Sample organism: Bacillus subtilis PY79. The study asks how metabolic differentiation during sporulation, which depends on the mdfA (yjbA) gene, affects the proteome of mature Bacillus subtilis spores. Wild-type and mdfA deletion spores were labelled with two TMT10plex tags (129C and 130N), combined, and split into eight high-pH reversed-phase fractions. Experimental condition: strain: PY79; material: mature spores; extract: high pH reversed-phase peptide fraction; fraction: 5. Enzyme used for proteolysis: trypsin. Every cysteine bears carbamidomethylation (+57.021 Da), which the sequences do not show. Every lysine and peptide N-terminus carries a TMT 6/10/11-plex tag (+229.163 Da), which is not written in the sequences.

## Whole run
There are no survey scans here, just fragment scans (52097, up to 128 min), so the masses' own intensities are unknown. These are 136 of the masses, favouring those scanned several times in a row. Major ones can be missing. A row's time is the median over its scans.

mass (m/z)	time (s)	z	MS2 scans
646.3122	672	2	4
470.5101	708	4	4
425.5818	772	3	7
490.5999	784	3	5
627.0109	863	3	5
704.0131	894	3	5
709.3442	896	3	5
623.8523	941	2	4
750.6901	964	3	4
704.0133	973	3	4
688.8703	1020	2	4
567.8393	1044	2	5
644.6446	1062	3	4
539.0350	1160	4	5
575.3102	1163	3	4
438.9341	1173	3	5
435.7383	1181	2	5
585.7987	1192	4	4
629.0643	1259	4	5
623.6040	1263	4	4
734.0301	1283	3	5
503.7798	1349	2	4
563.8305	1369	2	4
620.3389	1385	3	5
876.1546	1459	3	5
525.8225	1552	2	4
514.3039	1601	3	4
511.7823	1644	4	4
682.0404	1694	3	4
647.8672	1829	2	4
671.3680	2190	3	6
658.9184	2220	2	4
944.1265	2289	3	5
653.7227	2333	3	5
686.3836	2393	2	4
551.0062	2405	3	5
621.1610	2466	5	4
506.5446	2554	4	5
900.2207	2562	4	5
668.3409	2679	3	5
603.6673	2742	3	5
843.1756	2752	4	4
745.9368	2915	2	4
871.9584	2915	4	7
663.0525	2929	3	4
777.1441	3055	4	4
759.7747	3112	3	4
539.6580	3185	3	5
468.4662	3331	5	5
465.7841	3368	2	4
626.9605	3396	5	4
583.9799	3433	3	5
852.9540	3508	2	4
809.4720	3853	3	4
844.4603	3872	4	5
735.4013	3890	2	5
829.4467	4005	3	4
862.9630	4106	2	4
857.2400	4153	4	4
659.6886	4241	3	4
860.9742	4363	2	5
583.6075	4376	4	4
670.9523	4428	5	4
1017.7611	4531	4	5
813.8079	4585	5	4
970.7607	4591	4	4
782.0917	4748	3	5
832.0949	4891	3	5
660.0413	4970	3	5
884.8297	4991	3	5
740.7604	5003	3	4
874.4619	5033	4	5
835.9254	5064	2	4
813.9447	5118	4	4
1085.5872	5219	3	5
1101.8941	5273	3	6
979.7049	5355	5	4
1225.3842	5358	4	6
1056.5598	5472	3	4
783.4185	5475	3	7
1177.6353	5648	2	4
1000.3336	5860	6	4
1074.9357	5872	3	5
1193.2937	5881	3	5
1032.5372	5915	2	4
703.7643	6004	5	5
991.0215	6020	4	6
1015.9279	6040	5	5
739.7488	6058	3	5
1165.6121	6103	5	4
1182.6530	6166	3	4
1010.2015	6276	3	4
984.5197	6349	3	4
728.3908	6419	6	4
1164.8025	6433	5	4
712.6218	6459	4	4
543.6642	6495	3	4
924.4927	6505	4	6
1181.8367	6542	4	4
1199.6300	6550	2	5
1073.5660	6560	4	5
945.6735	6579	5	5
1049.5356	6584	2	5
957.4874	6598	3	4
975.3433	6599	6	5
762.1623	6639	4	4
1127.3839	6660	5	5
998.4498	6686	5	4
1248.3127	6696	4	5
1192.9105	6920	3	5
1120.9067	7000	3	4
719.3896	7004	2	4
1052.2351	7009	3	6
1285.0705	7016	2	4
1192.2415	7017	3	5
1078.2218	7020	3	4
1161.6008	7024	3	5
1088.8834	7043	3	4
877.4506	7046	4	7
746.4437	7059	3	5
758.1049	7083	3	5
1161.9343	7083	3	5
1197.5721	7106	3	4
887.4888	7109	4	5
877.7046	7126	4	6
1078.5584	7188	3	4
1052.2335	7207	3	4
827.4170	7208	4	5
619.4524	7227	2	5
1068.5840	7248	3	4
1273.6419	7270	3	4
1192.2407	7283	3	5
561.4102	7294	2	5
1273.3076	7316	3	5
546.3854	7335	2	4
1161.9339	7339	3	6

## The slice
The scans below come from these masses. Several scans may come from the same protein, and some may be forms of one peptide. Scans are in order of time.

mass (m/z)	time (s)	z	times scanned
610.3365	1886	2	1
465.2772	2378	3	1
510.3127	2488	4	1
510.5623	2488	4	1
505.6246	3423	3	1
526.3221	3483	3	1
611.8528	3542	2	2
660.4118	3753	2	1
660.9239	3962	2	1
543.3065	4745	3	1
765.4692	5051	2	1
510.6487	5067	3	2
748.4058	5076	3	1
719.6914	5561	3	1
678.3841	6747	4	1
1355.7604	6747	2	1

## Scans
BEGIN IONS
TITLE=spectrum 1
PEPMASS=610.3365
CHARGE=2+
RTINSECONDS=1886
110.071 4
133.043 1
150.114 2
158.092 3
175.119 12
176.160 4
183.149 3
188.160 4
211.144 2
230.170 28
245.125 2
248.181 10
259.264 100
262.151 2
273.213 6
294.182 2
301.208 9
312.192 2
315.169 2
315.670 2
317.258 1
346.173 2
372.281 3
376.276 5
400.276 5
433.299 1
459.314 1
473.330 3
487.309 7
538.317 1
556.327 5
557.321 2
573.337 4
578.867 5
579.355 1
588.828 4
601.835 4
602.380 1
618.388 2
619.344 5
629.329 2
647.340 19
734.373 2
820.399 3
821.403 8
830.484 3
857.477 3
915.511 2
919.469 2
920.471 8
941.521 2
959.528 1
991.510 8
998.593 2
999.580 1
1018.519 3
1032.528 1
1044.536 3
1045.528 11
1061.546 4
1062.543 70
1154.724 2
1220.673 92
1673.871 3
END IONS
Proposed peptide: AVSCPLTSR (0.99)
Fragment ions: y1 at 175.119; y2 at 262.151; y5 at 573.337; y7 at 820.399; y8 at 919.469; b1 at 301.208; b2 at 400.276; b3 at 487.309; b4 at 647.340; b6 at 857.477; y1-17 at 158.092; y2-17 at 245.125; y3-17 at 346.173; b4-18 at 629.329; a1 at 273.213; a2 at 372.281; a3 at 459.314; a4 at 619.344; immonium C(cam) at 133.043; tag ion at 230.170

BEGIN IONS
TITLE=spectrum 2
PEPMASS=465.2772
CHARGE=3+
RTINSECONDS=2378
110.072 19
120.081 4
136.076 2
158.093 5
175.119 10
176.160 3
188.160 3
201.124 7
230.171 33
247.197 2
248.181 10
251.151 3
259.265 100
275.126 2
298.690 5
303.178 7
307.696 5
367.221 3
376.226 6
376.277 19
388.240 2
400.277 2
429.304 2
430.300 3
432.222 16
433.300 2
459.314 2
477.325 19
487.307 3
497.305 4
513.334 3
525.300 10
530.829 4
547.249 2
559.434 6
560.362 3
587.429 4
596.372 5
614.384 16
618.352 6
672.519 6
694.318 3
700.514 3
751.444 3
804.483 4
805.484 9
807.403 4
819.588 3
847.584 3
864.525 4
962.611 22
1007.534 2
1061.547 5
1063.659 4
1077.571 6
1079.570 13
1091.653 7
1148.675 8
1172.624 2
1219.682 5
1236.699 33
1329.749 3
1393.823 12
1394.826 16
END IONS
Proposed peptide: KLFDEGAR (0.99)
Fragment ions: y1 at 175.119; y3 at 303.178; y4 at 432.222; y5 at 547.249; y6 at 694.318; y7 at 807.403; b1 at 587.429; b2 at 700.514; b3 at 847.584; b4 at 962.611; b5 at 1091.653; b6 at 1148.675; y1-17 at 158.093; a1 at 559.434; a2 at 672.519; a3 at 819.588; a5 at 1063.659; precursor at 1393.823; immonium F at 120.081; tag ion at 230.171; precursor isotope at 1394.826

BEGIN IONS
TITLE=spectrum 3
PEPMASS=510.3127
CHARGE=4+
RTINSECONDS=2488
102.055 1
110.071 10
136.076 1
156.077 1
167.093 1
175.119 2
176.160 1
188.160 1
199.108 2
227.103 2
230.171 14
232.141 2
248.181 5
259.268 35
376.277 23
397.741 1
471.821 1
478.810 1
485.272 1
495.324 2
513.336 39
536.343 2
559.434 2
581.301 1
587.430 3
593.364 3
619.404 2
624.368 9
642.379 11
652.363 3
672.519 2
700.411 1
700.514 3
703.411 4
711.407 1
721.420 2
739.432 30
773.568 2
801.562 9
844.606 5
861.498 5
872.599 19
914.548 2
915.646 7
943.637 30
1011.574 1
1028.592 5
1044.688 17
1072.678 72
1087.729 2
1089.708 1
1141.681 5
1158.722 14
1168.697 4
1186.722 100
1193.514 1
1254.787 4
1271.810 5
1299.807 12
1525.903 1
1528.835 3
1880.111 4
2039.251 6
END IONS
Proposed peptide: KLTAAENLPEHK (0.99)
Fragment ions: y1 at 376.277; y2 at 513.336; y3 at 642.379; y4 at 739.432; b1 at 587.430; b2 at 700.514; b3 at 801.562; b4 at 872.599; b5 at 943.637; b6 at 1072.678; b7 at 1186.722; b8 at 1299.807; b10 at 1525.903; y2-18 at 495.324; y3-18 at 624.368; y4-18 at 721.420; a1 at 559.434; a2 at 672.519; a3 at 773.568; a4 at 844.606; a5 at 915.646; a6 at 1044.688; a7 at 1158.722; a8 at 1271.810; PE-28 internal at 199.108; PE internal at 227.103; immonium E at 102.055; immonium H at 110.071; tag ion at 230.171

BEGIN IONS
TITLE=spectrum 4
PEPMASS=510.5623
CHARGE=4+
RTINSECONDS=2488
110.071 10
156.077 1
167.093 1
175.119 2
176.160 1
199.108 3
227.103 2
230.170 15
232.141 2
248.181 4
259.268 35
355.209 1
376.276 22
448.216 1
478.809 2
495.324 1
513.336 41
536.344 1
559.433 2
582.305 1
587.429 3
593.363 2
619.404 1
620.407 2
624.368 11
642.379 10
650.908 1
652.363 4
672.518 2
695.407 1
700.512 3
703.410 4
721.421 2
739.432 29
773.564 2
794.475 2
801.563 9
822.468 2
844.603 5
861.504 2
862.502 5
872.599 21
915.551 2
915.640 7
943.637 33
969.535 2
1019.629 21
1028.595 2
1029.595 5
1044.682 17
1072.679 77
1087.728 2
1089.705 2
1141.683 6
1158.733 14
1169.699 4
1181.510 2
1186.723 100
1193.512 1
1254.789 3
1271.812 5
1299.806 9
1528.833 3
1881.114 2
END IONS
Proposed peptide: KLTAAENLPEHK at M+1 (0.99)
Fragment ions: y1 at 376.276; y2 at 513.336; y3 at 642.379; y4 at 739.432; b1 at 587.429; b2 at 700.512; b3 at 801.563; b4 at 872.599; b5 at 943.637; b6 at 1072.679; b7 at 1186.723; b8 at 1299.806; y2-18 at 495.324; y3-18 at 624.368; y4-18 at 721.421; b7-17 at 1169.699; a1 at 559.433; a2 at 672.518; a3 at 773.564; a4 at 844.603; a5 at 915.640; a6 at 1044.682; a7 at 1158.733; a8 at 1271.812; PE-28 internal at 199.108; PE internal at 227.103; immonium H at 110.071; tag ion at 230.170

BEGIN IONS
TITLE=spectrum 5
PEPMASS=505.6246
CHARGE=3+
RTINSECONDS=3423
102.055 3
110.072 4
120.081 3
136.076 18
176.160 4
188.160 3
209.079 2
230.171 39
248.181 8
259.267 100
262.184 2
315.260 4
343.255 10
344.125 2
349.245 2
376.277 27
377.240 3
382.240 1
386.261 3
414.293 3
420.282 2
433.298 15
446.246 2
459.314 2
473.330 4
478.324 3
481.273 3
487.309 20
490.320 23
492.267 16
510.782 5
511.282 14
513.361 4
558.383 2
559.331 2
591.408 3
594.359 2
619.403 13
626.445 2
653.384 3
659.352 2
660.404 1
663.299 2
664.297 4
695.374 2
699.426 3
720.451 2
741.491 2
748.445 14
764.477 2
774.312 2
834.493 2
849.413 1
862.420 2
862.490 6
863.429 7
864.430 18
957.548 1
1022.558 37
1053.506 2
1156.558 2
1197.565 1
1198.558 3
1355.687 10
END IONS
Proposed peptide: LYIENYGGK (0.99)
Fragment ions: y1 at 376.277; y2 at 433.298; y3 at 490.320; y4 at 653.384; b1 at 343.255; b3 at 619.403; b4 at 748.445; b5 at 862.490; a1 at 315.260; a2 at 478.324; a3 at 591.408; a4 at 720.451; a5 at 834.493; immonium E at 102.055; immonium Y at 136.076; tag ion at 230.171

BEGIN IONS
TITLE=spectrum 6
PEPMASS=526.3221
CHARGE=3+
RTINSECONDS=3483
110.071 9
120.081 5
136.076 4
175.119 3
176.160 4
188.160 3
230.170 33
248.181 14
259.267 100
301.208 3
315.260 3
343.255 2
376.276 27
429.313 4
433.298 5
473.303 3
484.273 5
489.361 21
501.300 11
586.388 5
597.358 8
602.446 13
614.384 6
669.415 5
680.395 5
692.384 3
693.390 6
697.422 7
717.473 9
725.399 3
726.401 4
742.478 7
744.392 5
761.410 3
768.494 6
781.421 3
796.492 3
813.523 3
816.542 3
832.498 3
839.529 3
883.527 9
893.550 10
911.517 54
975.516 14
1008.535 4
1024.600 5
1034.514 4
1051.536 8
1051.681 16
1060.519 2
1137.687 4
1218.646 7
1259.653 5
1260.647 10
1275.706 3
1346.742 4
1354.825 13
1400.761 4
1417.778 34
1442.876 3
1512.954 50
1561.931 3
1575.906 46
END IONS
Proposed peptide: RDLM(ox)VDILK (0.99)
Fragment ions: y1 at 376.276; y2 at 489.361; y3 at 602.446; y4 at 717.473; y5 at 816.542; b2 at 501.300; b3 at 614.384; b6 at 975.516; b2-17 at 484.273; b3-17 at 597.358; b4-64 at 697.422; b4-17 at 744.392; b5-64 at 796.492; b6-64 at 911.517; b7-64 at 1024.600; b8-64 at 1137.687; a2 at 473.303; a3 at 586.388; tag ion at 230.170

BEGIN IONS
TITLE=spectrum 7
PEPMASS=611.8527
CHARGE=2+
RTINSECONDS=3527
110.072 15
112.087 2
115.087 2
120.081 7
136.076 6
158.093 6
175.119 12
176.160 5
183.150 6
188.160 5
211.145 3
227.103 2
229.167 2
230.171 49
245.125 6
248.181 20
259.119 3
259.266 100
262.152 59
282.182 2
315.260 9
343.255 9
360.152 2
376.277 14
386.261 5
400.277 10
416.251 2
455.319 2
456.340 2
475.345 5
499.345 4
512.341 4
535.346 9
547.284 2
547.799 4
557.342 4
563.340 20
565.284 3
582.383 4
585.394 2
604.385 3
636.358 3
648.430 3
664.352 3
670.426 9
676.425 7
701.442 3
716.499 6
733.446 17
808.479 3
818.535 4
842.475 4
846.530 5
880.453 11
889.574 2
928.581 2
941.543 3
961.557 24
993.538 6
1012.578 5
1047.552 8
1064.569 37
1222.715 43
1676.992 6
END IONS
Proposed peptide: LGYIGLDSR (0.99)
Fragment ions: y1 at 175.119; y2 at 262.152; y5 at 547.284; y8 at 880.453; b1 at 343.255; b2 at 400.277; b3 at 563.340; b4 at 676.425; b5 at 733.446; b6 at 846.530; b7 at 961.557; y1-17 at 158.093; y2-17 at 245.125; y3-17 at 360.152; a1 at 315.260; a3 at 535.346; a4 at 648.430; a6 at 818.535; immonium R-17 at 112.087; immonium Y at 136.076; tag ion at 230.171

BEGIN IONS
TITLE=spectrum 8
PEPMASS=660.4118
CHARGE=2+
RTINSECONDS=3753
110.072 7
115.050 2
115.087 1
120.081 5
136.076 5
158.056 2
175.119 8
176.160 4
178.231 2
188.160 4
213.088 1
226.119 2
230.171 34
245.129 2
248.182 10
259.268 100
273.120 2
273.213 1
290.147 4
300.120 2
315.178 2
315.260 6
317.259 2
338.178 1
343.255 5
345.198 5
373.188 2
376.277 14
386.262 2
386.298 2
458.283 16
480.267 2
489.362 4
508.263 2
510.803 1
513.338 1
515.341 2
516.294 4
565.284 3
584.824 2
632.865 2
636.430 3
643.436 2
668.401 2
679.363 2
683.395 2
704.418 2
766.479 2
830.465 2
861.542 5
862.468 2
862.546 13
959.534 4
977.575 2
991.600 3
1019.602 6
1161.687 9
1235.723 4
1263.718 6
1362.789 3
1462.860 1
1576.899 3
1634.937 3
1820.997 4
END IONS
Proposed peptide: IDPQFIK at M+1 (0.95)
Fragment ions: y1 at 376.277; y2 at 489.362; y3 at 636.430; y5 at 861.542; b1 at 343.255; b2 at 458.283; b4 at 683.395; b5 at 830.465; y6-17 at 959.534; a1 at 315.260; immonium F at 120.081; tag ion at 230.171; y5 isotope at 862.546

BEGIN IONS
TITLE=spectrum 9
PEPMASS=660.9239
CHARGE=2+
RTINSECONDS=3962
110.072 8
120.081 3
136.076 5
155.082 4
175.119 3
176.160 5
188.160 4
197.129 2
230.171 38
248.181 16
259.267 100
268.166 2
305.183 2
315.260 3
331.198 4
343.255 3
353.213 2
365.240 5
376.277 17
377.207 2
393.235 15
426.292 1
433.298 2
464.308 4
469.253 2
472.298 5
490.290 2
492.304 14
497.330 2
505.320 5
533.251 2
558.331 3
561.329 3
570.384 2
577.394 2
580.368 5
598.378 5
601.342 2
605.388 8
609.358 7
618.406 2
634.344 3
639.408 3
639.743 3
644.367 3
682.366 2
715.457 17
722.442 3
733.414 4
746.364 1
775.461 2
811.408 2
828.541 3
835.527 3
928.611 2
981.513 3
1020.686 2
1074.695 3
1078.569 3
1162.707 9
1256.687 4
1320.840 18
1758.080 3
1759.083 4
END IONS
Proposed peptide: YVLPIEK at M+1 (0.99)
Fragment ions: y1 at 376.277; y2 at 505.320; y3 at 618.406; y4 at 715.457; y5 at 828.541; y6^2+ at 464.308; b1 at 393.235; b2 at 492.304; b3 at 605.388; a1 at 365.240; a3 at 577.394; immonium Y at 136.076; tag ion at 230.171

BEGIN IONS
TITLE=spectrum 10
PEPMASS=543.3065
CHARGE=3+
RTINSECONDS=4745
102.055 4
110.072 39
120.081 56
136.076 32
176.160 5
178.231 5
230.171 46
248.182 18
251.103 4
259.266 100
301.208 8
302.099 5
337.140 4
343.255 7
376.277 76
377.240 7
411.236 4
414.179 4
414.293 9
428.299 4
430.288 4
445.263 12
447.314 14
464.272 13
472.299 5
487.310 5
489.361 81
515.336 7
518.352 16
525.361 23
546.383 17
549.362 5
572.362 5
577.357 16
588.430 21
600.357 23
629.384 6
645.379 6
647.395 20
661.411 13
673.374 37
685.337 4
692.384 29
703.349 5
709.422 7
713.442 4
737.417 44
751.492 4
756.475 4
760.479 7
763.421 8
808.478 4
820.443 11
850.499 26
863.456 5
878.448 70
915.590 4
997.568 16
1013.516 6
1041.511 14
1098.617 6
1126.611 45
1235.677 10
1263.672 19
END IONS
Proposed peptide: SGAVEFFDGLK (0.99)
Fragment ions: y1 at 376.277; y2 at 489.361; y3 at 546.383; y4 at 661.411; y5 at 808.478; b3 at 445.263; b5 at 673.374; b6 at 820.443; a5 at 645.379; immonium E at 102.055; immonium F at 120.081; tag ion at 230.171

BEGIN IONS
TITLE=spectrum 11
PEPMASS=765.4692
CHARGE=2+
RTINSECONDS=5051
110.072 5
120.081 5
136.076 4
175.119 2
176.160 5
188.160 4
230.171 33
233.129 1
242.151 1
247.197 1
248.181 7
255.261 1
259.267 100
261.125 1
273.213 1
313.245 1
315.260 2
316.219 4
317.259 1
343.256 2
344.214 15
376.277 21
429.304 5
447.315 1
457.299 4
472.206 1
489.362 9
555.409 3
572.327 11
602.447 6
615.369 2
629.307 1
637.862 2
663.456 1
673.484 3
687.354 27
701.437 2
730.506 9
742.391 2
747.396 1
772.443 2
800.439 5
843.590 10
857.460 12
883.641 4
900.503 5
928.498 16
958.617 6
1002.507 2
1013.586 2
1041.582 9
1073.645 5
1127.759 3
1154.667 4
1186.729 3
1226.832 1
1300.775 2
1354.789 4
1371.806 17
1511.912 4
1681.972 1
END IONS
Proposed peptide: NIDDLGALLK (0.99)
Fragment ions: y1 at 376.277; y2 at 489.362; y3 at 602.447; y4 at 673.484; y5 at 730.506; y6 at 843.590; y7 at 958.617; y8 at 1073.645; y9 at 1186.729; b1 at 344.214; b2 at 457.299; b3 at 572.327; b4 at 687.354; b5 at 800.439; b6 at 857.460; b7 at 928.498; b8 at 1041.582; b9 at 1154.667; a1 at 316.219; a2 at 429.304; a5 at 772.443; a7 at 900.503; a8 at 1013.586; LGA internal at 242.151; tag ion at 230.171

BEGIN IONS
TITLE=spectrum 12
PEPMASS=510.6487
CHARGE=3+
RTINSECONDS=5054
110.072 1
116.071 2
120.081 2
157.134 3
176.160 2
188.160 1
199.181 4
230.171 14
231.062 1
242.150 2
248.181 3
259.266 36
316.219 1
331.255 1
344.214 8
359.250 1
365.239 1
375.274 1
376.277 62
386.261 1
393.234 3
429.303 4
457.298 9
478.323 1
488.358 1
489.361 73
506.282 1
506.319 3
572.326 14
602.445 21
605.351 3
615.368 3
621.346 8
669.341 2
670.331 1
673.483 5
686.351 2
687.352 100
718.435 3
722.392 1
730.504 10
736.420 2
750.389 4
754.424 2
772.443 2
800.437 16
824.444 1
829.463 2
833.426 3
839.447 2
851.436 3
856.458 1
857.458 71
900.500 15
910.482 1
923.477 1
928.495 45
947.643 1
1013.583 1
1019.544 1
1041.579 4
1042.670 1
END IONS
The same neutral mass as scan 11, in a different charge state and at about the same time. Recurring here: that scan's b6, b7, b8, y1, y2, y3, y4 and y5.
Proposed peptide: NIDDLGALLK (0.99)
Fragment ions: y1 at 376.277; y2 at 489.361; y3 at 602.445; y4 at 673.483; y5 at 730.504; b1 at 344.214; b2 at 457.298; b3 at 572.326; b4 at 687.352; b5 at 800.437; b6 at 857.458; b7 at 928.495; b8 at 1041.579; y1-17 at 359.250; b4-18 at 669.341; b4-17 at 670.331; b6-18 at 839.447; b7-18 at 910.482; a1 at 316.219; a2 at 429.303; a5 at 772.443; a6 at 829.463; a7 at 900.500; a8 at 1013.583; DD internal at 231.062; LGA internal at 242.150; tag ion at 230.171

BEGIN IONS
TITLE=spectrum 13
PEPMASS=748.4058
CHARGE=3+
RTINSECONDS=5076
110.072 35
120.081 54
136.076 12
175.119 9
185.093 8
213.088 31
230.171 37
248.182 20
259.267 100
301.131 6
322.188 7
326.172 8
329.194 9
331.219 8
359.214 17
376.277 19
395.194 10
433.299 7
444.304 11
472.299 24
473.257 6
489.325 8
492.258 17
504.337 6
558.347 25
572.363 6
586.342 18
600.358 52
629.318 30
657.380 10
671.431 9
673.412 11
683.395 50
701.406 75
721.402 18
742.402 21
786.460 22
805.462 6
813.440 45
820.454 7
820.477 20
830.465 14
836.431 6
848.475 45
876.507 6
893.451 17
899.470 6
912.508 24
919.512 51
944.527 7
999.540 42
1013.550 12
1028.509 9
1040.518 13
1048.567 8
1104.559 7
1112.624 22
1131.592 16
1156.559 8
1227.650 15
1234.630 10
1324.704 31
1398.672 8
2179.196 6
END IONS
Proposed peptide: ELQTFAPDLSVALHYGPR (0.99)
Fragment ions: y1 at 175.119; y3 at 329.194; y4 at 492.258; y5 at 629.318; y6 at 742.402; y7 at 813.440; y8 at 912.508; y9 at 999.540; y10 at 1112.624; y11 at 1227.650; y12 at 1324.704; b1 at 359.214; b2 at 472.299; b3 at 600.358; b4 at 701.406; b5 at 848.475; b6 at 919.512; b8 at 1131.592; b4-18 at 683.395; b5-18 at 830.465; a1 at 331.219; a2 at 444.304; a3 at 572.363; a4 at 673.412; a5 at 820.477; PD-28 internal at 185.093; PD internal at 213.088; HY internal at 301.131; ALH internal at 322.188; PDL internal at 326.172; immonium H at 110.072; immonium F at 120.081; immonium Y at 136.076; tag ion at 230.171

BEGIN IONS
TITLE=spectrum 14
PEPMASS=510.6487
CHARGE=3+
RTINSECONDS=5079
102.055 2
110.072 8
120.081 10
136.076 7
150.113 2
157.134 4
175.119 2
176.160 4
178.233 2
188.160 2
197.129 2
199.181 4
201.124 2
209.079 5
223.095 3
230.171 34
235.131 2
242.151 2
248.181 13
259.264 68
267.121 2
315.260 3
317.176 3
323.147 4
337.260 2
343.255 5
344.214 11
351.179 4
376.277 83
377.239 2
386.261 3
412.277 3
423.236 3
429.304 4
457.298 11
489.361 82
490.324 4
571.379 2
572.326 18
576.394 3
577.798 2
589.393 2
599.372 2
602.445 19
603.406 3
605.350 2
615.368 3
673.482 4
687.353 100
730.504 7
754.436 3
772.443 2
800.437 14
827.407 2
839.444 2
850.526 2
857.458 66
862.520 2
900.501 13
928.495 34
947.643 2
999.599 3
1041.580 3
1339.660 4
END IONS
The same precursor as scan 12 and at about the same time. Recurring here: that scan's b6, b7, b8, y1, y2, y3, y4 and y5.
Proposed peptide: NIDDLGALLK (0.99)
Fragment ions: y1 at 376.277; y2 at 489.361; y3 at 602.445; y4 at 673.482; y5 at 730.504; b1 at 344.214; b2 at 457.298; b3 at 572.326; b4 at 687.353; b5 at 800.437; b6 at 857.458; b7 at 928.495; b8 at 1041.580; b6-18 at 839.444; a2 at 429.304; a5 at 772.443; a7 at 900.501; LGA internal at 242.151; tag ion at 230.171

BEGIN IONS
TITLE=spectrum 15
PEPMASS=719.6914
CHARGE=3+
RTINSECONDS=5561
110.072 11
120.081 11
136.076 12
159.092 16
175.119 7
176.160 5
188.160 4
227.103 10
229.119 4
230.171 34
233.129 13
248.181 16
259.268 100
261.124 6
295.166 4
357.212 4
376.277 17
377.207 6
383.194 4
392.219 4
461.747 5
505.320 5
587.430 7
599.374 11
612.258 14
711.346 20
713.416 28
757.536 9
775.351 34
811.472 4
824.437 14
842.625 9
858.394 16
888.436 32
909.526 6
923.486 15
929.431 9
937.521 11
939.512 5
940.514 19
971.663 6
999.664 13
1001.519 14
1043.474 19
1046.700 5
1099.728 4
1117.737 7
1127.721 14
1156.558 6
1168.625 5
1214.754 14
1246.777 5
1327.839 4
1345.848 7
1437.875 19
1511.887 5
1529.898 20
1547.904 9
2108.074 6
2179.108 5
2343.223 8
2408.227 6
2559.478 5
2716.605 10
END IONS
Proposed peptide: M(ox)PDADLLINAFVYCNR (0.99)
Fragment ions: y1 at 175.119; y4 at 612.258; y6 at 858.394; y7 at 929.431; y8 at 1043.474; y9 at 1156.558; b1 at 377.207; b5 at 775.351; b6 at 888.436; b7 at 1001.519; b6-64 at 824.437; b7-64 at 937.521; immonium F at 120.081; immonium Y at 136.076; tag ion at 230.171
Probable second peptide in the scan: KIGIEQSLSDVEAALKEK (4+), giving y1 at 376.277; y2 at 505.320; b3 at 757.536; b5 at 999.664; y5 at 1046.700; y6 at 1117.737; b6 at 1127.721; b7 at 1214.754; y7 at 1246.777; b8 at 1327.839; y8 at 1345.848; b10 at 1529.898; y10 at 1547.904

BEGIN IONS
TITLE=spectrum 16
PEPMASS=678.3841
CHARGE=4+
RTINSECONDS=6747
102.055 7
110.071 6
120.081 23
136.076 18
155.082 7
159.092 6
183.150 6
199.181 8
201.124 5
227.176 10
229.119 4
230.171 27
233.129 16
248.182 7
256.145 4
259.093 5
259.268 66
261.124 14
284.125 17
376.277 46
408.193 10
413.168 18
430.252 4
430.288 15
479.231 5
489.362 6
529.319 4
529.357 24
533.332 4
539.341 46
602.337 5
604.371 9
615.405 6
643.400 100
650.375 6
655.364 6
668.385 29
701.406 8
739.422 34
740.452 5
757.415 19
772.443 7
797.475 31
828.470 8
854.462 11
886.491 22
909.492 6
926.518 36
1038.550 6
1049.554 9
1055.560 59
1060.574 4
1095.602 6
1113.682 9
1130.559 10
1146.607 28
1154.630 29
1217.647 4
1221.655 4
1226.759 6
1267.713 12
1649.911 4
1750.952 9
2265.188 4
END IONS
Proposed peptide: SIVNPGEEVIILAPYFAEYK (0.99)
Fragment ions: y1 at 376.277; y2 at 539.341; y3 at 668.385; y4 at 739.422; y5 at 886.491; y6 at 1049.554; y7 at 1146.607; y8 at 1217.647; b2 at 430.288; b3 at 529.357; b4 at 643.400; b5 at 740.452; b6 at 797.475; b7 at 926.518; b8 at 1055.560; b9 at 1154.630; b10 at 1267.713; y3-18 at 650.375; b7-17 at 909.492; a4 at 615.405; PG internal at 155.082; II-28 internal at 199.181; EV-28 internal at 201.124; II internal at 227.176; EV internal at 229.119; PY-28 internal at 233.129; EE internal at 259.093; PY internal at 261.124; PGE internal at 284.125; PYF internal at 408.193; PGEE internal at 413.168; APYF internal at 479.231; immonium E at 102.055; immonium F at 120.081; immonium Y at 136.076; tag ion at 230.171

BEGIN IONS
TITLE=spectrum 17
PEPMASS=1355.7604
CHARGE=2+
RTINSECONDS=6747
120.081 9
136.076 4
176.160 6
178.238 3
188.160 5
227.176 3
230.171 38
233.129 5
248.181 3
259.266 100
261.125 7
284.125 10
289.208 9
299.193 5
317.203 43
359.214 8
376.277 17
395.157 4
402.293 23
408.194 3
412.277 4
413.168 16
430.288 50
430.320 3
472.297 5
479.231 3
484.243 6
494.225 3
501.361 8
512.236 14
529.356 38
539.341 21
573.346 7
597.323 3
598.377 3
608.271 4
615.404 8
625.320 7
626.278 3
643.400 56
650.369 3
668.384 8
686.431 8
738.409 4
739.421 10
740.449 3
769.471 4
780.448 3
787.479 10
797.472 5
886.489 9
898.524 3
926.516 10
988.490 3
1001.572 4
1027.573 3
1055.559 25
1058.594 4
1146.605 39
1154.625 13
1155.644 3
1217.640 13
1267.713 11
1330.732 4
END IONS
Same neutral mass as scan 16, in a different charge state and at about the same time. Recurring here: that scan's b10, y1, y2, y3, y4, y5, y7 and y8.
Proposed peptide: SIVNPGEEVIILAPYFAEYK (0.99)
Fragment ions: y1 at 376.277; y2 at 539.341; y3 at 668.384; y4 at 739.421; y5 at 886.489; y7 at 1146.605; y8 at 1217.640; y9 at 1330.732; b1 at 317.203; b2 at 430.288; b3 at 529.356; b4 at 643.400; b5 at 740.449; b6 at 797.472; b7 at 926.516; b8 at 1055.559; b9 at 1154.625; b10 at 1267.713; y3-18 at 650.369; b2-18 at 412.277; b6-17 at 780.448; a1 at 289.208; a2 at 402.293; a3 at 501.361; a4 at 615.404; a7 at 898.524; II internal at 227.176; PY-28 internal at 233.129; PY internal at 261.125; PGE internal at 284.125; PYF internal at 408.194; PGEE internal at 413.168; APYF internal at 479.231; PGEEV internal at 512.236; PYFAE internal at 608.271; PGEEVI internal at 625.320; immonium F at 120.081; immonium Y at 136.076; tag ion at 230.171

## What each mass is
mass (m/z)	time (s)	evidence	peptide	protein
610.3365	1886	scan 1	AVSCPLTSR	yhdR
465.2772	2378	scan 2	KLFDEGAR	yhdR
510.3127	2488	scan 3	KLTAAENLPEHK	ywqA
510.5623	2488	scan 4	KLTAAENLPEHK at M+1	ywqA
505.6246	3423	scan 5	LYIENYGGK	yhdR
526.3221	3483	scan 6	RDLM(ox)VDILK	yhdR
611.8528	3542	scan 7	LGYIGLDSR	yhdR
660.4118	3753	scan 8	IDPQFIK at M+1	ywqA (or a close relative)
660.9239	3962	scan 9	YVLPIEK at M+1	ywqA
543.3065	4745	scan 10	SGAVEFFDGLK	ywqA
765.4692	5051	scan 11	NIDDLGALLK	yhdR
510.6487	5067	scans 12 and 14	NIDDLGALLK	yhdR
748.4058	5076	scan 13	ELQTFAPDLSVALHYGPR	ywqA
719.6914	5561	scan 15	M(ox)PDADLLINAFVYCNR	yhdR
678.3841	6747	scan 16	SIVNPGEEVIILAPYFAEYK	yhdR
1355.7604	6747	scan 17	SIVNPGEEVIILAPYFAEYK	yhdR

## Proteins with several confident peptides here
- Scans 1, 2, 5, 6, 7, 11, 12, 14, 15, 16 and 17: 8 peptides of Putative aspartate aminotransferase YhdR (yhdR, O07587). These scans cover residues 22-29, 116-153, 189-198, 252-276 and 308-316 of its 393 residues.
- Scans 3, 4, 8, 9, 10 and 13: 5 peptides of Putative ATP-dependent helicase/translocase YwqA (ywqA, P94593). These scans cover residues 221-231, 364-370, 430-441, 517-534 and 637-643 of its 922 residues. 1 of the peptides could also come from a close relative.